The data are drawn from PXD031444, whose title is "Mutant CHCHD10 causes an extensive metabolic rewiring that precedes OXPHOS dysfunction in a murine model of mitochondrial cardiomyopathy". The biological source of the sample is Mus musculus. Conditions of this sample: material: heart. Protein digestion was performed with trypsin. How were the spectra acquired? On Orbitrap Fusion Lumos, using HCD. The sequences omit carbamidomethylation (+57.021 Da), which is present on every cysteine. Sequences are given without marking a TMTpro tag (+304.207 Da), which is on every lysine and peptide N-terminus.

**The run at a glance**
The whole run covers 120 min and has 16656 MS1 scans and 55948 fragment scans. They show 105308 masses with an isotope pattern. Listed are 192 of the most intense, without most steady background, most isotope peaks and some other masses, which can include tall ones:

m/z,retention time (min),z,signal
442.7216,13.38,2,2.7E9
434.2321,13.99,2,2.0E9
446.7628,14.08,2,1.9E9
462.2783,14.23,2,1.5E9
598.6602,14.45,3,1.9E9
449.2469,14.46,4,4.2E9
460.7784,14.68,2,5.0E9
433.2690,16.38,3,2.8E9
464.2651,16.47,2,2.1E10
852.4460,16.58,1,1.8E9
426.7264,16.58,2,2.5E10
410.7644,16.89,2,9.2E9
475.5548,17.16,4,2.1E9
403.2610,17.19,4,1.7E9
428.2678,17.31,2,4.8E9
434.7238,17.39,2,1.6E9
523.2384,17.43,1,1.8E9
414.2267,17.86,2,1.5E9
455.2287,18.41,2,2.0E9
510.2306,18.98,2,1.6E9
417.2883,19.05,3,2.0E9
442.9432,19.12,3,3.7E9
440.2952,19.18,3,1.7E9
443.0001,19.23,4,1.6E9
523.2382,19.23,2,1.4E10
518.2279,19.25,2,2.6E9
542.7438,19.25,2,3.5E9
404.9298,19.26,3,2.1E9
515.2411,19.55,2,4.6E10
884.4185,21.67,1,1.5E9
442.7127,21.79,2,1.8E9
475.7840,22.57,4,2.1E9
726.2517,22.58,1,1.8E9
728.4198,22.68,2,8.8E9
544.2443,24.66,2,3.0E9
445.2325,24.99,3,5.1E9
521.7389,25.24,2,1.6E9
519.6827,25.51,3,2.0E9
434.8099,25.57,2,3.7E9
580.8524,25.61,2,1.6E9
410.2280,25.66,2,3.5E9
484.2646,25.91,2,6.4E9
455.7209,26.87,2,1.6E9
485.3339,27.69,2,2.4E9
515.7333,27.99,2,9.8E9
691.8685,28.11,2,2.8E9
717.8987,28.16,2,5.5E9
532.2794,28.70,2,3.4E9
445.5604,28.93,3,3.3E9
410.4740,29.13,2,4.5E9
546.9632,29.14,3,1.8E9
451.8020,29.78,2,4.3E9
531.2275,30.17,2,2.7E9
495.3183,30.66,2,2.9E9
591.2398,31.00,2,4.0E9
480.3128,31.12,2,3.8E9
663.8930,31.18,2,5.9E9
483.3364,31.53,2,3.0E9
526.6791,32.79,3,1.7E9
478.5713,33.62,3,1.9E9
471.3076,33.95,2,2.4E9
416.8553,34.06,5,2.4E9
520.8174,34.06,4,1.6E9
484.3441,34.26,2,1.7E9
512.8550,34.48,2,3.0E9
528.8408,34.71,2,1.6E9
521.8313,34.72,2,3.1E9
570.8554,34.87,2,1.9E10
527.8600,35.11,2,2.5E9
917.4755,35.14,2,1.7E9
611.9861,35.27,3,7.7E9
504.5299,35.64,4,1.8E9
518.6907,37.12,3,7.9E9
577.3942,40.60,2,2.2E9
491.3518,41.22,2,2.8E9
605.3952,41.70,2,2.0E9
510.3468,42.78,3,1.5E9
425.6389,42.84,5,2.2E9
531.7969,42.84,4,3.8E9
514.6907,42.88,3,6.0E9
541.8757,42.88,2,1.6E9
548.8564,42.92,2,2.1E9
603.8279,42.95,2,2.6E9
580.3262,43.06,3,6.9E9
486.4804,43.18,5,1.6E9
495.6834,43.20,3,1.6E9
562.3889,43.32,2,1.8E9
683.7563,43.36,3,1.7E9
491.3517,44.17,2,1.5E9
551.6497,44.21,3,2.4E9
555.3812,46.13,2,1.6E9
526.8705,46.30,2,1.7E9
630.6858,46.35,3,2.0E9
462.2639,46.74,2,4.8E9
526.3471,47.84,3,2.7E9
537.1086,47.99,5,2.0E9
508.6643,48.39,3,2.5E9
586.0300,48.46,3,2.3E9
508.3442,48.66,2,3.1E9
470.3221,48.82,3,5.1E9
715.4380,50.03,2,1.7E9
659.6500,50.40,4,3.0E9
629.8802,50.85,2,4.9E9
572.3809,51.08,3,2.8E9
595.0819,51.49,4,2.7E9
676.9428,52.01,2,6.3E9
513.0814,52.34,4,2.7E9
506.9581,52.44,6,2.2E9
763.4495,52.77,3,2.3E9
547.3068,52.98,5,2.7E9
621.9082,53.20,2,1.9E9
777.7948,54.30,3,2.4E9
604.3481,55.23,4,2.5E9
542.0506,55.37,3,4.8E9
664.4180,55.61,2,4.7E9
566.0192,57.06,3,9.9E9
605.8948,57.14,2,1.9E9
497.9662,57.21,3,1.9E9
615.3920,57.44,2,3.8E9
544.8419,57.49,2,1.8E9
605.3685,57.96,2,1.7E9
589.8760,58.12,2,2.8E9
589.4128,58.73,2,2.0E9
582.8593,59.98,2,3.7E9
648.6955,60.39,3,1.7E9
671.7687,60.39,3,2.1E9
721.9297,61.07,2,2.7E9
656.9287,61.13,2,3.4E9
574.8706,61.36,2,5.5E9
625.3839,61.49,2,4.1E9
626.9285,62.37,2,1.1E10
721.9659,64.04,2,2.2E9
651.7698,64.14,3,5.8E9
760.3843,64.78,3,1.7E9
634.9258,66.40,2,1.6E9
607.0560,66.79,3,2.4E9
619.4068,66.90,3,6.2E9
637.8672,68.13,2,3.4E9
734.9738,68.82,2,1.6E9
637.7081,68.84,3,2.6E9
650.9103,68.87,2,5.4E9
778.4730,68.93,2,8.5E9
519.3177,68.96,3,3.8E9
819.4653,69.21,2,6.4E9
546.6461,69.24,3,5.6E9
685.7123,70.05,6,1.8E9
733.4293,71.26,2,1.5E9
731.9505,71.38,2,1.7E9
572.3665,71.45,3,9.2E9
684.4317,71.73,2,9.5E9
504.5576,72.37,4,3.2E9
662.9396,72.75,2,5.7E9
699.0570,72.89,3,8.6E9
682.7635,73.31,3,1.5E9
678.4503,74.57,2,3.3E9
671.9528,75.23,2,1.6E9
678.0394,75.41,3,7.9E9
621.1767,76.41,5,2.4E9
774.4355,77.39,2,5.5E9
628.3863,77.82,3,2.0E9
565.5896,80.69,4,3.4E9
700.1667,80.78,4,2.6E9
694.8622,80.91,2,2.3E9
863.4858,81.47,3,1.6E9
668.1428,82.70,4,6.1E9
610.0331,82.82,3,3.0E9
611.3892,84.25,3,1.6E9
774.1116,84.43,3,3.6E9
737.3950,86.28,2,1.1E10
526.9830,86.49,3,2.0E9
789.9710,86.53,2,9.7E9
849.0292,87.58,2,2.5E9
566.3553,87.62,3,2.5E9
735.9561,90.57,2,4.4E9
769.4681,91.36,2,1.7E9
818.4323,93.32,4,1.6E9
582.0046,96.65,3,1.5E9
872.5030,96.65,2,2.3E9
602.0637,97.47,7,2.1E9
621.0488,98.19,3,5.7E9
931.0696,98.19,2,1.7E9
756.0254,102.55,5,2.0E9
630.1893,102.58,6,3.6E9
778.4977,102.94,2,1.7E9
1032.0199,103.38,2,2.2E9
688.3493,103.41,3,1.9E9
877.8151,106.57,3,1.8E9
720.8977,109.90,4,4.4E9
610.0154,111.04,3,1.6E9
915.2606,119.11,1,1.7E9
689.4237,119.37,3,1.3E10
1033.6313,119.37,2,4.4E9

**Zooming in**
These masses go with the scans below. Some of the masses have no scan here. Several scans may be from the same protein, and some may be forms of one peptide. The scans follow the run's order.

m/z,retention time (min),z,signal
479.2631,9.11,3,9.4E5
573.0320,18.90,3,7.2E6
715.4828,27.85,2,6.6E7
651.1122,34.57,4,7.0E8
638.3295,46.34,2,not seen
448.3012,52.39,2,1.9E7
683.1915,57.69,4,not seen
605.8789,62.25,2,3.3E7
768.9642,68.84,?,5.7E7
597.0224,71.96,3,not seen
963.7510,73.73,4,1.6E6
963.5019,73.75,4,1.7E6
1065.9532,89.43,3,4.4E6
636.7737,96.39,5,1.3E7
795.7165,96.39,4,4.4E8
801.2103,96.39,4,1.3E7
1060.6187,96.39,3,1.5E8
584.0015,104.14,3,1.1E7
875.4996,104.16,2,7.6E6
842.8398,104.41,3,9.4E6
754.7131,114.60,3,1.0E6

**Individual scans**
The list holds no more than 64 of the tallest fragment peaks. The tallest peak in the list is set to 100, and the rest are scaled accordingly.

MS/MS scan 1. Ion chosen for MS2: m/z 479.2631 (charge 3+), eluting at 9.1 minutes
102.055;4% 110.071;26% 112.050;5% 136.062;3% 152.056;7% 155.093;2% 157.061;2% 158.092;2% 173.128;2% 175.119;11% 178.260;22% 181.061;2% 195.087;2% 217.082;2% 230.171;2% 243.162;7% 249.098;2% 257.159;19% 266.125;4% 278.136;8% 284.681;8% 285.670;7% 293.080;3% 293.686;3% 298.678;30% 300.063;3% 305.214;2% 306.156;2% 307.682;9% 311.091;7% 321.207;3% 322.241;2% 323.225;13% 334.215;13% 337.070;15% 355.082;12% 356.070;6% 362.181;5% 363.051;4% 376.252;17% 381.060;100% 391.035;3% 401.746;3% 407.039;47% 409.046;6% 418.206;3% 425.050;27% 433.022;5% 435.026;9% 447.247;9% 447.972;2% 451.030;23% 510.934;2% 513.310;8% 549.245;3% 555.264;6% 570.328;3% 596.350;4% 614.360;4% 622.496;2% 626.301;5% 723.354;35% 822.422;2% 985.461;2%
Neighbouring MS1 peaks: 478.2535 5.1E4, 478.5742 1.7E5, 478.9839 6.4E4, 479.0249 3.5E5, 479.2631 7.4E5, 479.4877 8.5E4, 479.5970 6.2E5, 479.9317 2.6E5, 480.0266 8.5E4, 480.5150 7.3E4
Best match: AHTVPAHQDR [almost certain, 99%]
Source protein: Holocytochrome c-type synthase (Hccs, P53702)
Fragment matches:
m/z 175.119: y1
m/z 418.206: y3
m/z 555.264: y4
m/z 278.136: y4(2+)
m/z 626.301: y5
m/z 723.354: y6
m/z 362.181: y6(2+)
m/z 822.422: y7
m/z 376.252: b1
m/z 513.310: b2
m/z 257.159: b2(2+)
m/z 614.360: b3
m/z 307.682: b3(2+)
m/z 158.092: y1-NH3
m/z 596.350: b3-H2O
m/z 298.678: b3-H2O(2+)
m/z 306.156: internal PAH
m/z 549.245: internal PAHQD
m/z 110.071: imm(H)
m/z 305.214: tag ion

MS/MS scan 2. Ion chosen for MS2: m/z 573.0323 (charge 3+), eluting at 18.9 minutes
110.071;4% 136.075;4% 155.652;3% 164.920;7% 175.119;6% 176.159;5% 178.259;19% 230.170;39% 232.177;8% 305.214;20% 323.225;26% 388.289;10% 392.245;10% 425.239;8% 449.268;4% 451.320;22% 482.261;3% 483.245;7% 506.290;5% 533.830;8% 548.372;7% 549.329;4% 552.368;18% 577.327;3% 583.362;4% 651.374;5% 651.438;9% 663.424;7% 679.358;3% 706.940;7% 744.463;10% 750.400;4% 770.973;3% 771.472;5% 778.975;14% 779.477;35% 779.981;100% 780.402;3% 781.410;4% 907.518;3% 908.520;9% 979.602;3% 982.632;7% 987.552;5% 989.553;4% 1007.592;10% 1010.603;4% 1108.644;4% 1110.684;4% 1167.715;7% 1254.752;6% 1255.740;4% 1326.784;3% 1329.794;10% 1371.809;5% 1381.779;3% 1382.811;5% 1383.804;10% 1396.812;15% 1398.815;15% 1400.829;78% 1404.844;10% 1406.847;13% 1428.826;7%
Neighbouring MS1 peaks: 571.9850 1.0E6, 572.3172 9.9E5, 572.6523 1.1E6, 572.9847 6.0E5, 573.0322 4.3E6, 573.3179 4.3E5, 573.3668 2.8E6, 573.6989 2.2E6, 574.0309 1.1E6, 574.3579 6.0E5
Best match: SGGAGKVTK [highly likely, 90%]
Source protein: Elongation factor 1-alpha 2 (Eef1a2, P62631)
Fragment matches:
m/z 451.320: y1
m/z 552.368: y2
m/z 651.438: y3
m/z 663.424: y8(2+)
m/z 392.245: b1
m/z 449.268: b2
m/z 506.290: b3
m/z 577.327: b4
m/z 533.830: b6(2+)
m/z 583.362: b7(2+)
m/z 549.329: a4
m/z 305.214: tag ion

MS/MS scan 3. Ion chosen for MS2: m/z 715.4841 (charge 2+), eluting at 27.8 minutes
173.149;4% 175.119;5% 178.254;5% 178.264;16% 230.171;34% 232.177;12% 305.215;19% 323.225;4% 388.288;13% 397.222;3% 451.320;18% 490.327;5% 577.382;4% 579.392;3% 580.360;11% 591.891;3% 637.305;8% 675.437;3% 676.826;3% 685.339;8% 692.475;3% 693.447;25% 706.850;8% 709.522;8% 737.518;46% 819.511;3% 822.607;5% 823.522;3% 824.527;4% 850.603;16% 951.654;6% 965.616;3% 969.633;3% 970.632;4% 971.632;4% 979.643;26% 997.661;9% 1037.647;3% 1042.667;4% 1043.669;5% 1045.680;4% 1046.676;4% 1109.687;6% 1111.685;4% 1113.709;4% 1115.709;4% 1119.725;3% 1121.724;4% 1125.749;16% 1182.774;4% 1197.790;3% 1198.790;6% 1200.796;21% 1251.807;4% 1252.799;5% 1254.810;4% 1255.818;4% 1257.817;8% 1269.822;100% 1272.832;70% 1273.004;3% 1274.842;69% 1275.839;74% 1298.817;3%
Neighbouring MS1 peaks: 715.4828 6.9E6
Best match: no peptide assigned

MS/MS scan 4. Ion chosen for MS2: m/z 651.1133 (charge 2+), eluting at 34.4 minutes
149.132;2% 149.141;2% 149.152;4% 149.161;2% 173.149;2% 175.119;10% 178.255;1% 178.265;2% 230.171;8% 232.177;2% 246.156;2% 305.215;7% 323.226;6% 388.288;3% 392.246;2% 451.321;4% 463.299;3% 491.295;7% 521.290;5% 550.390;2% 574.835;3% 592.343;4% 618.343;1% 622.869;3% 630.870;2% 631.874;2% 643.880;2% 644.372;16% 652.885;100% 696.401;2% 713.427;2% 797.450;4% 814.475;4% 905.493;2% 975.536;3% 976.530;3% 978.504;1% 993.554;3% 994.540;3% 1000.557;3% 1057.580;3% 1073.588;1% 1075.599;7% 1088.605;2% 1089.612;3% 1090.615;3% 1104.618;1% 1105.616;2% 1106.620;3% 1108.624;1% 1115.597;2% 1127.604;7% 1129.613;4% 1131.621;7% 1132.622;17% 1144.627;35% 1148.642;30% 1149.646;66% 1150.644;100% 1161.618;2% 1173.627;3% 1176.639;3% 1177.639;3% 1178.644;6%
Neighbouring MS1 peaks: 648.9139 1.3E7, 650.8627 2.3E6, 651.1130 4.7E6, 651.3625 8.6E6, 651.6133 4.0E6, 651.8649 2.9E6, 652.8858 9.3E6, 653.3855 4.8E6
Best match: no confident match

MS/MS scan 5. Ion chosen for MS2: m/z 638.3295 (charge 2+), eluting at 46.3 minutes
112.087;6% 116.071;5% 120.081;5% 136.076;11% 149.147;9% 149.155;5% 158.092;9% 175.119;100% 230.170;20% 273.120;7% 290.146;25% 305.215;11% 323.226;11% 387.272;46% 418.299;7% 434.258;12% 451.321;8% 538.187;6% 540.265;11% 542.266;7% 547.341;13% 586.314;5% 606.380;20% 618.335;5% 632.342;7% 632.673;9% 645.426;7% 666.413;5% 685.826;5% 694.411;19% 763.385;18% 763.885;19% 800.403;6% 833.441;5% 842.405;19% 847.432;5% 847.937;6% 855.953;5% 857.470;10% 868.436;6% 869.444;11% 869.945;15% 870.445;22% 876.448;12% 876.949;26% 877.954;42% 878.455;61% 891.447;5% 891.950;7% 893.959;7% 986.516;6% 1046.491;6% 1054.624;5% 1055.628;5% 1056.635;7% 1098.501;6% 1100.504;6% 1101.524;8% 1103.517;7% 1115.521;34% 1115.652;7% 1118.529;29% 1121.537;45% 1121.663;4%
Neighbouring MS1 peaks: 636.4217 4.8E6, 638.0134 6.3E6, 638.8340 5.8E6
Best match: ELFYEDR [almost certain, 99%]
Source protein: Four and a half LIM domains protein 3 (Fhl3, Q9R059)
Fragment matches:
m/z 175.119: y1
m/z 290.146: y2
m/z 842.405: y6
m/z 434.258: b1
m/z 547.341: b2
m/z 694.411: b3
m/z 857.470: b4
m/z 986.516: b5
m/z 158.092: y1-NH3
m/z 273.120: y2-NH3
m/z 666.413: a3
m/z 112.087: imm(R-NH3)
m/z 120.081: imm(F)
m/z 136.076: imm(Y)
m/z 305.215: tag ion

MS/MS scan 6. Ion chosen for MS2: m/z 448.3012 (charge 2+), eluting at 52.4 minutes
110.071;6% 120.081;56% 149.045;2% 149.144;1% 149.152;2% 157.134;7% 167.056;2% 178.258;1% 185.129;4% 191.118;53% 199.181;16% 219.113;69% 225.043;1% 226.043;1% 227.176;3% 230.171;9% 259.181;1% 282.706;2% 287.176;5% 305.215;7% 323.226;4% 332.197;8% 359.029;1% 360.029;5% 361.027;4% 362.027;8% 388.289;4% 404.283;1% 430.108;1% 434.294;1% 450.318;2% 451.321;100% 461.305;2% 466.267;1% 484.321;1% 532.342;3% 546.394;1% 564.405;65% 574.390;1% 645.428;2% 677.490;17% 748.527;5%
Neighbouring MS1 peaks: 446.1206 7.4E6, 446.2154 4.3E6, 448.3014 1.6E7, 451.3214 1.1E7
Best match: unknown

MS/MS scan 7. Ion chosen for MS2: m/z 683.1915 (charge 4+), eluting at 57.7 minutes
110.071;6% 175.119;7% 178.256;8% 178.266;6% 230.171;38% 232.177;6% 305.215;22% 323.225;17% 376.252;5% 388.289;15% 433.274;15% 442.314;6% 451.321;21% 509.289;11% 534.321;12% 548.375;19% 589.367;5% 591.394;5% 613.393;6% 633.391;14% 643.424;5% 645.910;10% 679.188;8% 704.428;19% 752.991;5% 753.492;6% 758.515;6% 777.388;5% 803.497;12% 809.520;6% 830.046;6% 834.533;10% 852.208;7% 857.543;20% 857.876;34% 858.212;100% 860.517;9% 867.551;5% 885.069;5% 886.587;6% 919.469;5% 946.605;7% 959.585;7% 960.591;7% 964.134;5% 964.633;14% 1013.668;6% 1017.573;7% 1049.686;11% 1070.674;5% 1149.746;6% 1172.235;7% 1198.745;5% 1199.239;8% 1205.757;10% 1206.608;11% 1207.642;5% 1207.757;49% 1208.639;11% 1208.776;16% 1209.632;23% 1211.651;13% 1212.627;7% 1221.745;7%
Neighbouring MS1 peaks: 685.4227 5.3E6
Best match: QTVAVGVIKNVEKK [almost certain, 99%]
Source protein: Elongation factor 1-alpha 2 (Eef1a2, P62631)
Fragment matches:
m/z 451.321: y1
m/z 442.314: y2(2+)
m/z 613.393: y5(2+)
m/z 964.134: y9(2+)
m/z 1013.668: y10(2+)
m/z 433.274: b1
m/z 534.321: b2
m/z 633.391: b3
m/z 704.428: b4
m/z 803.497: b5
m/z 860.517: b6
m/z 959.585: b7
m/z 752.991: b9(2+)
m/z 305.215: tag ion
m/z 753.492: b9(2+)+i
m/z 960.591: b7+i

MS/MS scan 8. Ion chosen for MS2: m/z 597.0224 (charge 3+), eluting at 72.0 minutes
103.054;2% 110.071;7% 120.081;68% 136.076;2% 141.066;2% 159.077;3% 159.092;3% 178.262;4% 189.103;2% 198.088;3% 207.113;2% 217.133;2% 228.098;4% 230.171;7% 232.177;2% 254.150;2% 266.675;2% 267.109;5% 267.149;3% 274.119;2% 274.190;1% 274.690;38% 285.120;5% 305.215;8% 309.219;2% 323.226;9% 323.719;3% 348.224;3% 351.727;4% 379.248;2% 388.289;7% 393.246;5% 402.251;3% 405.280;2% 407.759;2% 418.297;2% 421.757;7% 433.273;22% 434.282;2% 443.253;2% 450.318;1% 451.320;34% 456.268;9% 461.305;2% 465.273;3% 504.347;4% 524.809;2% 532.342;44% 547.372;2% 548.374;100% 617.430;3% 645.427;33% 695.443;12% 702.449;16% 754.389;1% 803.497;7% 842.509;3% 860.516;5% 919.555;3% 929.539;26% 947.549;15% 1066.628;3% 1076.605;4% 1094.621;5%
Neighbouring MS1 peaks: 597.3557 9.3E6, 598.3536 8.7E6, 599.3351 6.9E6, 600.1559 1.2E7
Best match: QVIGTGSFFPK [almost certain, 99%]
Source protein: Four and a half LIM domains protein 1 (Fhl1, P97447)
Fragment matches:
m/z 451.320: y1
m/z 548.374: y2
m/z 274.690: y2(2+)
m/z 695.443: y3
m/z 348.224: y3(2+)
m/z 842.509: y4
m/z 421.757: y4(2+)
m/z 929.539: y5
m/z 465.273: y5(2+)
m/z 433.273: b1
m/z 532.342: b2
m/z 645.427: b3
m/z 702.449: b4
m/z 803.497: b5
m/z 860.516: b6
m/z 947.549: b7
m/z 1094.621: b8
m/z 456.268: y5-H2O(2+)
m/z 1076.605: b8-H2O
m/z 405.280: a1
m/z 504.347: a2
m/z 617.430: a3
m/z 919.555: a7
m/z 1066.628: a8
m/z 141.066: internal GT-H2O
m/z 159.077: internal GT
m/z 120.081: imm(F)
m/z 305.215: tag ion

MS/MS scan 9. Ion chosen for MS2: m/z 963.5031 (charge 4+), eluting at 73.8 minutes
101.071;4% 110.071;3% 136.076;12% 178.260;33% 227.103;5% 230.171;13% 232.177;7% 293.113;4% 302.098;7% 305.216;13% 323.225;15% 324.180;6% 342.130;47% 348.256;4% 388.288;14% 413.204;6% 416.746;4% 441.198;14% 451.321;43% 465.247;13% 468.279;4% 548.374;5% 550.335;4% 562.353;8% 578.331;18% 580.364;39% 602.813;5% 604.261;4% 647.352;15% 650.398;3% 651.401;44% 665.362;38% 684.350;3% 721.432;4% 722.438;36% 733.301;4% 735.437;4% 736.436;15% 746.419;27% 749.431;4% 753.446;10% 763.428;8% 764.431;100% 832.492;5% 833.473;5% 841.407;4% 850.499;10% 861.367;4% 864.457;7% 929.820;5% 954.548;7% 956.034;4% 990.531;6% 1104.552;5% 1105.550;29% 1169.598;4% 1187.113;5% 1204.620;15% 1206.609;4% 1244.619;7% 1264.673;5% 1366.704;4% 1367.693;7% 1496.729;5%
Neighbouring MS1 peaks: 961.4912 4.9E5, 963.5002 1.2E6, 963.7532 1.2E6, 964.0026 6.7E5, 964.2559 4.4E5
Best match: CISVPEDVYEQGCVKDVDEGLQAAEK [almost certain, 99%]
Source protein: Acetyl-CoA carboxylase 2 (Acacb, E9Q4Z2)
Fragment matches:
m/z 451.321: y1
m/z 580.364: y2
m/z 651.401: y3
m/z 722.438: y4
m/z 850.499: y5
m/z 1264.673: y9
m/z 956.034: y12(2+)
m/z 465.247: b1
m/z 578.331: b2
m/z 665.362: b3
m/z 764.431: b4
m/z 990.531: b6
m/z 1105.550: b7
m/z 1204.620: b8
m/z 1367.693: b9
m/z 1496.729: b10
m/z 1187.113: b15(2+)
m/z 1244.619: b16(2+)
m/z 562.353: y2-H2O
m/z 832.492: y5-H2O
m/z 833.473: y5-NH3
m/z 416.746: y5-H2O(2+)
m/z 647.352: b3-H2O
m/z 746.419: b4-H2O
m/z 550.335: a2
m/z 736.436: a4
m/z 227.103: internal PE
m/z 293.113: internal YE
m/z 302.098: internal DEG
m/z 342.130: internal PED
m/z 413.204: internal SVPE
m/z 441.198: internal VPED
m/z 604.261: internal PEDVY
m/z 733.301: internal PEDVYE
m/z 749.431: internal GCVK
m/z 101.071: imm(Q)
m/z 136.076: imm(Y)
m/z 305.216: tag ion

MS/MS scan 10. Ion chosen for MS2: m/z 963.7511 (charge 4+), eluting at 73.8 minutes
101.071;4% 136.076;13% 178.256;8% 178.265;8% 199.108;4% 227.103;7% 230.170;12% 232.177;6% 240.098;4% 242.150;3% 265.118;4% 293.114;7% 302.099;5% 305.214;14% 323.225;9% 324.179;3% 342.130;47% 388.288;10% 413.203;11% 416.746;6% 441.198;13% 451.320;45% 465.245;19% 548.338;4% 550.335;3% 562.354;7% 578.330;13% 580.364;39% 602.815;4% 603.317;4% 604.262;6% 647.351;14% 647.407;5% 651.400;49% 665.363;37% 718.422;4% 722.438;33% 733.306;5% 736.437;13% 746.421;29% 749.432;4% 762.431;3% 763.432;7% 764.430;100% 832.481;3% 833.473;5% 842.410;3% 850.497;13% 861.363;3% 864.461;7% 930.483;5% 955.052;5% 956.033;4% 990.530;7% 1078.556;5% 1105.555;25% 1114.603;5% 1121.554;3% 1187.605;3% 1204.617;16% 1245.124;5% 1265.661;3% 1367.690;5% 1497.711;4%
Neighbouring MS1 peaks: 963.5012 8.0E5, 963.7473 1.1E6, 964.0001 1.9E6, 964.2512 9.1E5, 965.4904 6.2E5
Best match: CISVPEDVYEQGCVKDVDEGLQAAEK as its M+1 isotope [more likely than not, 80%] / CISVPEDVYEQ[+0.9840]GCVKDVDEGLQAAEK [less likely, 5%] / anything else [less likely, 15%]
The 1 Da shift has two readings: isotope or deamidation.
Source protein: Acetyl-CoA carboxylase 2 (Acacb, E9Q4Z2)
Fragment matches, taking the likeliest candidate:
m/z 451.320: y1
m/z 580.364: y2
m/z 651.400: y3
m/z 722.438: y4
m/z 850.497: y5
m/z 956.033: y12(2+)
m/z 465.245: b1
m/z 578.330: b2
m/z 665.363: b3
m/z 764.430: b4
m/z 990.530: b6
m/z 1105.555: b7
m/z 1204.617: b8
m/z 1367.690: b9
m/z 562.354: y2-H2O
m/z 832.481: y5-H2O
m/z 833.473: y5-NH3
m/z 416.746: y5-H2O(2+)
m/z 647.351: b3-H2O
m/z 746.421: b4-H2O
m/z 550.335: a2
m/z 736.437: a4
m/z 199.108: internal PE-CO
m/z 227.103: internal PE
m/z 242.150: internal LQ
m/z 265.118: internal YE-CO
m/z 293.114: internal YE
m/z 302.099: internal DEG
m/z 342.130: internal PED
m/z 413.203: internal SVPE
m/z 441.198: internal VPED
m/z 548.338: internal KD
m/z 604.262: internal PEDVY
m/z 647.407: internal VKD
m/z 733.306: internal PEDVYE
m/z 749.432: internal GCVK
m/z 762.431: internal KDVD
m/z 101.071: imm(Q)
m/z 136.076: imm(Y)
m/z 305.214: tag ion
m/z 763.432: internal KDVD+i

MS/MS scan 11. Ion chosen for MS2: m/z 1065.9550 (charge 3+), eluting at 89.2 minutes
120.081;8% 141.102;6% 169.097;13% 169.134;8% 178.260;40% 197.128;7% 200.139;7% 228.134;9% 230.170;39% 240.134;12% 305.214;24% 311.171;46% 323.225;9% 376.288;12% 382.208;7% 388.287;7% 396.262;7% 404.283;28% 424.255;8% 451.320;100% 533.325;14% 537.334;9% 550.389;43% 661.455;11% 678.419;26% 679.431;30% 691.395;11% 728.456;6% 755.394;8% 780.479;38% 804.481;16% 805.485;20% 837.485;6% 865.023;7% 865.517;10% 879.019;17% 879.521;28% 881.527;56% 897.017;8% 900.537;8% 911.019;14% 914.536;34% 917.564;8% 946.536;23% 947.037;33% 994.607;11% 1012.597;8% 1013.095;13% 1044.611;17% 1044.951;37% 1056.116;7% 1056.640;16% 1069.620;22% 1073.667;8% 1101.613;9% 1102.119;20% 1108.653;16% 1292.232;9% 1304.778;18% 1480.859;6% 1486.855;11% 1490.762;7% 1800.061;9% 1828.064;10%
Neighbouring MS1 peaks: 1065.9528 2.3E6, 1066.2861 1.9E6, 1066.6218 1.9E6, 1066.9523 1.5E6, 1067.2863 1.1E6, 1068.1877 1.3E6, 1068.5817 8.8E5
Best match: VETGILRPGM[+15.9949]VVTFAPVNITTEVK [almost certain, 99%]
Source protein: Elongation factor 1-alpha 2 (Eef1a2, P62631)
Fragment matches:
m/z 451.320: y1
m/z 550.389: y2
m/z 679.431: y3
m/z 780.479: y4
m/z 881.527: y5
m/z 994.607: y6
m/z 1108.653: y7
m/z 1304.778: y9
m/z 404.283: b1
m/z 533.325: b2
m/z 691.395: b4
m/z 804.481: b5
m/z 917.564: b6
m/z 1073.667: b7
m/z 537.334: b7(2+)
m/z 837.485: b13(2+)
m/z 911.019: b14(2+)
m/z 946.536: b15(2+)
m/z 1101.613: b18(2+)
m/z 1056.640: b7-NH3
m/z 1828.064: b15-CH4SO
m/z 376.288: a1
m/z 1044.611: prec-CH4SO(3+)
m/z 141.102: internal AP-CO
m/z 169.097: internal AP
m/z 169.134: internal PV-CO
m/z 197.128: internal PV
m/z 200.139: internal NI-CO
m/z 228.134: internal NI
m/z 311.171: internal PVN
m/z 382.208: internal APVN
m/z 424.255: internal PVNI
m/z 120.081: imm(F)
m/z 305.214: tag ion
m/z 947.037: b15(2+)+i
m/z 1044.951: prec-CH4SO(3+)+i
m/z 1102.119: b18(2+)+i

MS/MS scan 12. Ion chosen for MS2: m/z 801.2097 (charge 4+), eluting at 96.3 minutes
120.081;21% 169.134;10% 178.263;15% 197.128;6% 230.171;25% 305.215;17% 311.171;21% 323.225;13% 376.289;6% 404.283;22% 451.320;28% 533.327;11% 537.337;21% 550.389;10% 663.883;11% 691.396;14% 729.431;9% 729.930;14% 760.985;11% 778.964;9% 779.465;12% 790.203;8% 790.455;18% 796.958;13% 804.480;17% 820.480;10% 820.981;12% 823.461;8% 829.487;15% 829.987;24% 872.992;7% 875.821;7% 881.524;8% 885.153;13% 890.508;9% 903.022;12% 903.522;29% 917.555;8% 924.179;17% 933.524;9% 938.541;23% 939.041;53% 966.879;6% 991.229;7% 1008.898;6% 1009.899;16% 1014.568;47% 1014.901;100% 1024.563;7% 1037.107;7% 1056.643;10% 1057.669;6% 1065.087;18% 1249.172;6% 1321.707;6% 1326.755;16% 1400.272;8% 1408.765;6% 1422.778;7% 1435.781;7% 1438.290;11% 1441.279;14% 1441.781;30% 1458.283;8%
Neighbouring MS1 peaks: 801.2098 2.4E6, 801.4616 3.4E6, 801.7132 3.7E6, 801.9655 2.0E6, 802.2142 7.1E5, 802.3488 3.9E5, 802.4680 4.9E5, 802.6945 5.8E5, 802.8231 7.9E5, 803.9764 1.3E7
Against scan 11, the neutral mass is about 5.97 Da heavier. Shared peaks include that scan's b1, b2, b4, b5, b7(2+), y1 and y2.
Best match: VETGILRPGMVVTFAPVNITTEVK + a sodium ion in place of a proton (+21.982 Da) (site open) [highly likely, 90%]
Source protein: Elongation factor 1-alpha 2 (Eef1a2, P62631)
Fragment matches:
m/z 451.320: y1
m/z 550.389: y2
m/z 1326.755: y9
m/z 663.883: y9(2+)
m/z 823.461: y12(2+)
m/z 872.992: y13(2+)
m/z 1065.087: y17(2+)
m/z 890.508: y22(3+)
m/z 933.524: y23(3+)
m/z 404.283: b1
m/z 533.327: b2
m/z 691.396: b4
m/z 804.480: b5
m/z 537.337: b7(2+)
m/z 729.431: b11(2+)
m/z 778.964: b12(2+)
m/z 829.487: b13(2+)
m/z 903.022: b14(2+)
m/z 938.541: b15(2+)
m/z 1056.643: b7-NH3
m/z 820.480: b13-H2O(2+)
m/z 820.981: b13-NH3(2+)
m/z 376.289: a1
m/z 796.958: prec-NH3(4+)
m/z 311.171: internal PVN
m/z 120.081: imm(F)
m/z 305.215: tag ion
m/z 729.930: b11(2+)+i
m/z 779.465: b12(2+)+i
m/z 829.987: b13(2+)+i

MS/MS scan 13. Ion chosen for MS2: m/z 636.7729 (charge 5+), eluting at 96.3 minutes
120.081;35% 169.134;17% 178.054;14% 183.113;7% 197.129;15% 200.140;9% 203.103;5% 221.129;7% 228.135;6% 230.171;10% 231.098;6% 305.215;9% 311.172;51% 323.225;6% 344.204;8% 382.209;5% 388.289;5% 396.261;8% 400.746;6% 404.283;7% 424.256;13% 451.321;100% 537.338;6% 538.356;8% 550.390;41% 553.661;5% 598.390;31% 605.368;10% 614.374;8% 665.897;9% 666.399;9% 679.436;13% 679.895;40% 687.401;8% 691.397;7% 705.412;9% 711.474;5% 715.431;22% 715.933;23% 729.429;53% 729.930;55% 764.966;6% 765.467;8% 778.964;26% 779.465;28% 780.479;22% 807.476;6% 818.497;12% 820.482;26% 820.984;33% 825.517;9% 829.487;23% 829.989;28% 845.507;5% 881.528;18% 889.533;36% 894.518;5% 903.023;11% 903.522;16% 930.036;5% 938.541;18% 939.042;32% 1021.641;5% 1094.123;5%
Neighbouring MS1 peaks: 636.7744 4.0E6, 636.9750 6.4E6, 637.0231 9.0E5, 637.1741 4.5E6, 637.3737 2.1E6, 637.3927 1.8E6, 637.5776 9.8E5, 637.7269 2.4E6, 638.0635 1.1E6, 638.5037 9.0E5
Relative to scan 11, this peptide measures about 16.02 Da lighter. The peaks in common include that scan's b1, b4, b7(2+), y1, y2, y3, y4 and y5. Shifted by that mass, divided by the ion's charge: scan 11's b13(2+) to 829.487, b14(2+) to 903.023, b15(2+) to 938.541.
Best match: VETGILRPGMVVTFAPVNITTEVK [almost certain, 99%]
Source protein: Elongation factor 1-alpha 2 (Eef1a2, P62631)
Fragment matches:
m/z 451.321: y1
m/z 550.390: y2
m/z 679.436: y3
m/z 780.479: y4
m/z 881.528: y5
m/z 404.283: b1
m/z 691.397: b4
m/z 537.338: b7(2+)
m/z 614.374: b9(2+)
m/z 679.895: b10(2+)
m/z 729.429: b11(2+)
m/z 778.964: b12(2+)
m/z 829.487: b13(2+)
m/z 903.023: b14(2+)
m/z 938.541: b15(2+)
m/z 605.368: b9-H2O(2+)
m/z 820.482: b13-H2O(2+)
m/z 930.036: b15-NH3(2+)
m/z 169.134: internal PV-CO
m/z 197.129: internal PV
m/z 200.140: internal NI-CO
m/z 203.103: internal TT
m/z 228.135: internal NI
m/z 231.098: internal ET
m/z 311.172: internal PVN
m/z 382.209: internal APVN
m/z 424.256: internal PVNI
m/z 120.081: imm(F)
m/z 305.215: tag ion
m/z 729.930: b11(2+)+i
m/z 779.465: b12(2+)+i
m/z 820.984: b13-H2O(2+)+i
m/z 829.989: b13(2+)+i
m/z 903.522: b14(2+)+i
m/z 939.042: b15(2+)+i

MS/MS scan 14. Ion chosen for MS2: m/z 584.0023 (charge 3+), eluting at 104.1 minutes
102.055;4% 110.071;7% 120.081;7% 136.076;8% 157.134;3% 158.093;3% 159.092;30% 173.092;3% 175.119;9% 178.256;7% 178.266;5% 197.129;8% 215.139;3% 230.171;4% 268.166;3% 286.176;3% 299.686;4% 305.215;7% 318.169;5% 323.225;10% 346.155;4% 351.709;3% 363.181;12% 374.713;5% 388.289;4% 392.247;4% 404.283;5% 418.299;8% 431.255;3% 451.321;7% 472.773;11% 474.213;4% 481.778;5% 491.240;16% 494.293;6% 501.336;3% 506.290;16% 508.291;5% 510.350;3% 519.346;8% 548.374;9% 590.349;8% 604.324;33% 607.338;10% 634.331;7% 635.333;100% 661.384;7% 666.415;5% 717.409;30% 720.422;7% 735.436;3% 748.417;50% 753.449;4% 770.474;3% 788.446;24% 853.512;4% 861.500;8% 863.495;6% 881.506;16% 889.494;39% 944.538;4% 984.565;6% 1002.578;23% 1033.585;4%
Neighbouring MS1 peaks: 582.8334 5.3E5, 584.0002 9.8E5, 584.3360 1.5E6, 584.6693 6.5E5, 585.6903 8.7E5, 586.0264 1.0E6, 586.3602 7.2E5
Best match: SNEILTAIIQGMR [almost certain, 99%]
Source protein: Importin subunit beta-1 (Kpnb1, P70168)
Fragment matches:
m/z 175.119: y1
m/z 363.181: y3
m/z 491.240: y4
m/z 604.324: y5
m/z 717.409: y6
m/z 788.446: y7
m/z 889.494: y8
m/z 1002.578: y9
m/z 392.247: b1
m/z 506.290: b2
m/z 635.333: b3
m/z 748.417: b4
m/z 861.500: b5
m/z 1033.585: b7
m/z 158.093: y1-NH3
m/z 346.155: y3-NH3
m/z 474.213: y4-NH3
m/z 984.565: y9-H2O
m/z 944.538: b6-H2O
m/z 607.338: a3
m/z 720.422: a4
m/z 173.092: internal TA
m/z 197.129: internal LT-H2O
m/z 215.139: internal LT
m/z 268.166: internal LTA-H2O
m/z 286.176: internal LTA
m/z 102.055: imm(E)
m/z 305.215: tag ion

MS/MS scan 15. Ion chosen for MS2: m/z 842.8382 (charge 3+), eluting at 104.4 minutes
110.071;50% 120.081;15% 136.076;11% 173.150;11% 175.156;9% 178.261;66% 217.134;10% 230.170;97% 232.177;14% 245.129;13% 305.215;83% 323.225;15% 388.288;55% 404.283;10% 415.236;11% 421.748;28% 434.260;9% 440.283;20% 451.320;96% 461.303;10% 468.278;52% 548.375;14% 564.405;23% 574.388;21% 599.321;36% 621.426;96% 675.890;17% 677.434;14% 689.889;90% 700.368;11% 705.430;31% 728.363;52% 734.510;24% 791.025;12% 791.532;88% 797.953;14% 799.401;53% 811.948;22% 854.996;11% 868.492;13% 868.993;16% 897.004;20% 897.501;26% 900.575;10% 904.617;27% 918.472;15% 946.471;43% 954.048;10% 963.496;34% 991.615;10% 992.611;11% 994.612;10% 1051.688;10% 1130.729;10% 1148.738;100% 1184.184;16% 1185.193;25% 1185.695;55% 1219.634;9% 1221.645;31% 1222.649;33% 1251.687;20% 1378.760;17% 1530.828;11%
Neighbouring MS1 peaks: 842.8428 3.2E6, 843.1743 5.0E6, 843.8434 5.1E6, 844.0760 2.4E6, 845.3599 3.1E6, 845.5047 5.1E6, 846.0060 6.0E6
Best match: YMEAFKPFLGIGLK [almost certain, 99%]
Source protein: Importin subunit beta-1 (Kpnb1, P70168)
Fragment matches:
m/z 451.320: y1
m/z 564.405: y2
m/z 621.426: y3
m/z 734.510: y4
m/z 791.532: y5
m/z 904.617: y6
m/z 1051.688: y7
m/z 1148.738: y8
m/z 791.025: y9(2+)
m/z 468.278: b1
m/z 599.321: b2
m/z 728.363: b3
m/z 799.401: b4
m/z 946.471: b5
m/z 1378.760: b6
m/z 689.889: b6(2+)
m/z 811.948: b8(2+)
m/z 868.492: b9(2+)
m/z 897.004: b10(2+)
m/z 440.283: a1
m/z 700.368: a3
m/z 918.472: a5
m/z 217.134: internal PF-CO
m/z 245.129: internal PF
m/z 415.236: internal PFLG
m/z 677.434: internal FKP
m/z 120.081: imm(F)
m/z 136.076: imm(Y)
m/z 305.215: tag ion
m/z 868.993: b9(2+)+i
m/z 897.501: b10(2+)+i

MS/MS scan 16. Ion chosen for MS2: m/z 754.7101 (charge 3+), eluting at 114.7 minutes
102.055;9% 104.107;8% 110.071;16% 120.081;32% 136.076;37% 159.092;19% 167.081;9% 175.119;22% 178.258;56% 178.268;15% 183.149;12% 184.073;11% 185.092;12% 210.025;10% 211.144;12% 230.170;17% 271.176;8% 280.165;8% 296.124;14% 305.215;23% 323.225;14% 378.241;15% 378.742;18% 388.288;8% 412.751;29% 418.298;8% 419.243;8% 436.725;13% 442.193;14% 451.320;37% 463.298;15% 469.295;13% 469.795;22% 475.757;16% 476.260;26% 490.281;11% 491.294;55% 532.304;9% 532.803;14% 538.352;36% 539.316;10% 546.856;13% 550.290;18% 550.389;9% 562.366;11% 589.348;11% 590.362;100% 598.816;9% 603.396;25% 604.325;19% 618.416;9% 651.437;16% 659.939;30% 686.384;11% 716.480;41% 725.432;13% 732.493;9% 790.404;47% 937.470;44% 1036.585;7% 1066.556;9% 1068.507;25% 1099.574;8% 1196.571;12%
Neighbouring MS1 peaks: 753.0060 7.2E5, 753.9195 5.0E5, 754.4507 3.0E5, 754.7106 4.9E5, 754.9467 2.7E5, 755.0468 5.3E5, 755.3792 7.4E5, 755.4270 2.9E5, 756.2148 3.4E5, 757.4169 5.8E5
Best match: WVYPSEQMFWNAMLR [almost certain, 99%]
Source protein: Holocytochrome c-type synthase (Hccs, P53702)
Fragment matches:
m/z 175.119: y1
m/z 419.243: y3
m/z 490.281: y4
m/z 604.325: y5
m/z 790.404: y6
m/z 937.470: y7
m/z 1068.507: y8
m/z 1196.571: y9
m/z 491.294: b1
m/z 590.362: b2
m/z 1066.556: b6
m/z 271.176: y2-NH3
m/z 463.298: a1
m/z 562.366: a2
m/z 725.432: a3
m/z 442.193: internal PSEQ
m/z 102.055: imm(E)
m/z 120.081: imm(F)
m/z 136.076: imm(Y)
m/z 159.092: imm(W)
m/z 305.215: tag ion

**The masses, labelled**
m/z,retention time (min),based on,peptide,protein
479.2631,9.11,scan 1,AHTVPAHQDR,Hccs
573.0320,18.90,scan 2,SGGAGKVTK,Eef1a2
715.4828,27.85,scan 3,unassigned,-
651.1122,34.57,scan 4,unassigned,-
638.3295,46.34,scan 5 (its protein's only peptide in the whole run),ELFYEDR,Fhl3 (rests on one peptide)
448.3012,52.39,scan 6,unassigned,-
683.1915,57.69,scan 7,QTVAVGVIKNVEKK,Eef1a2
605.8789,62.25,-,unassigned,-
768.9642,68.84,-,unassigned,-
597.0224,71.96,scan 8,QVIGTGSFFPK,Fhl1
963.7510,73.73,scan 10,CISVPEDVYEQGCVKDVDEGLQAAEK as its M+1 isotope (uncertain),Acacb
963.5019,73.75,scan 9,CISVPEDVYEQGCVKDVDEGLQAAEK,Acacb
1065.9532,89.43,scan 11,VETGILRPGM[+15.9949]VVTFAPVNITTEVK,Eef1a2
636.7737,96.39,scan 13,VETGILRPGMVVTFAPVNITTEVK,Eef1a2
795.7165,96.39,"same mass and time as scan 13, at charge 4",VETGILRPGMVVTFAPVNITTEVK,Eef1a2
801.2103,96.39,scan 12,"VETGILRPGMVVTFAPVNITTEVK and a sodium ion in place of a proton (+21.982 Da), position not fixed by the fragments",Eef1a2
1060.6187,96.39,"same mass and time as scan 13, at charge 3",VETGILRPGMVVTFAPVNITTEVK,Eef1a2
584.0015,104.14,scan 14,SNEILTAIIQGMR,Kpnb1
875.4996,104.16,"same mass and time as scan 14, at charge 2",SNEILTAIIQGMR,Kpnb1
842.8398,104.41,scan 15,YMEAFKPFLGIGLK,Kpnb1
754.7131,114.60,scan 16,WVYPSEQMFWNAMLR,Hccs

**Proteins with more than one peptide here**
- Scans 1 and 16: 2 peptides of Holocytochrome c-type synthase (Hccs, P53702). These scans cover residues 54-63 and 122-136 of its 272 residues.
- Scans 2, 7, 11, 12 and 13: 3 peptides of Elongation factor 1-alpha 2 (Eef1a2, P62631). These scans cover residues 267-290 and 431-453 of its 463 residues.
- Scans 14 and 15: 2 peptides of Importin subunit beta-1 (Kpnb1, P70168). These scans cover residues 170-182 and 646-659 of its 876 residues.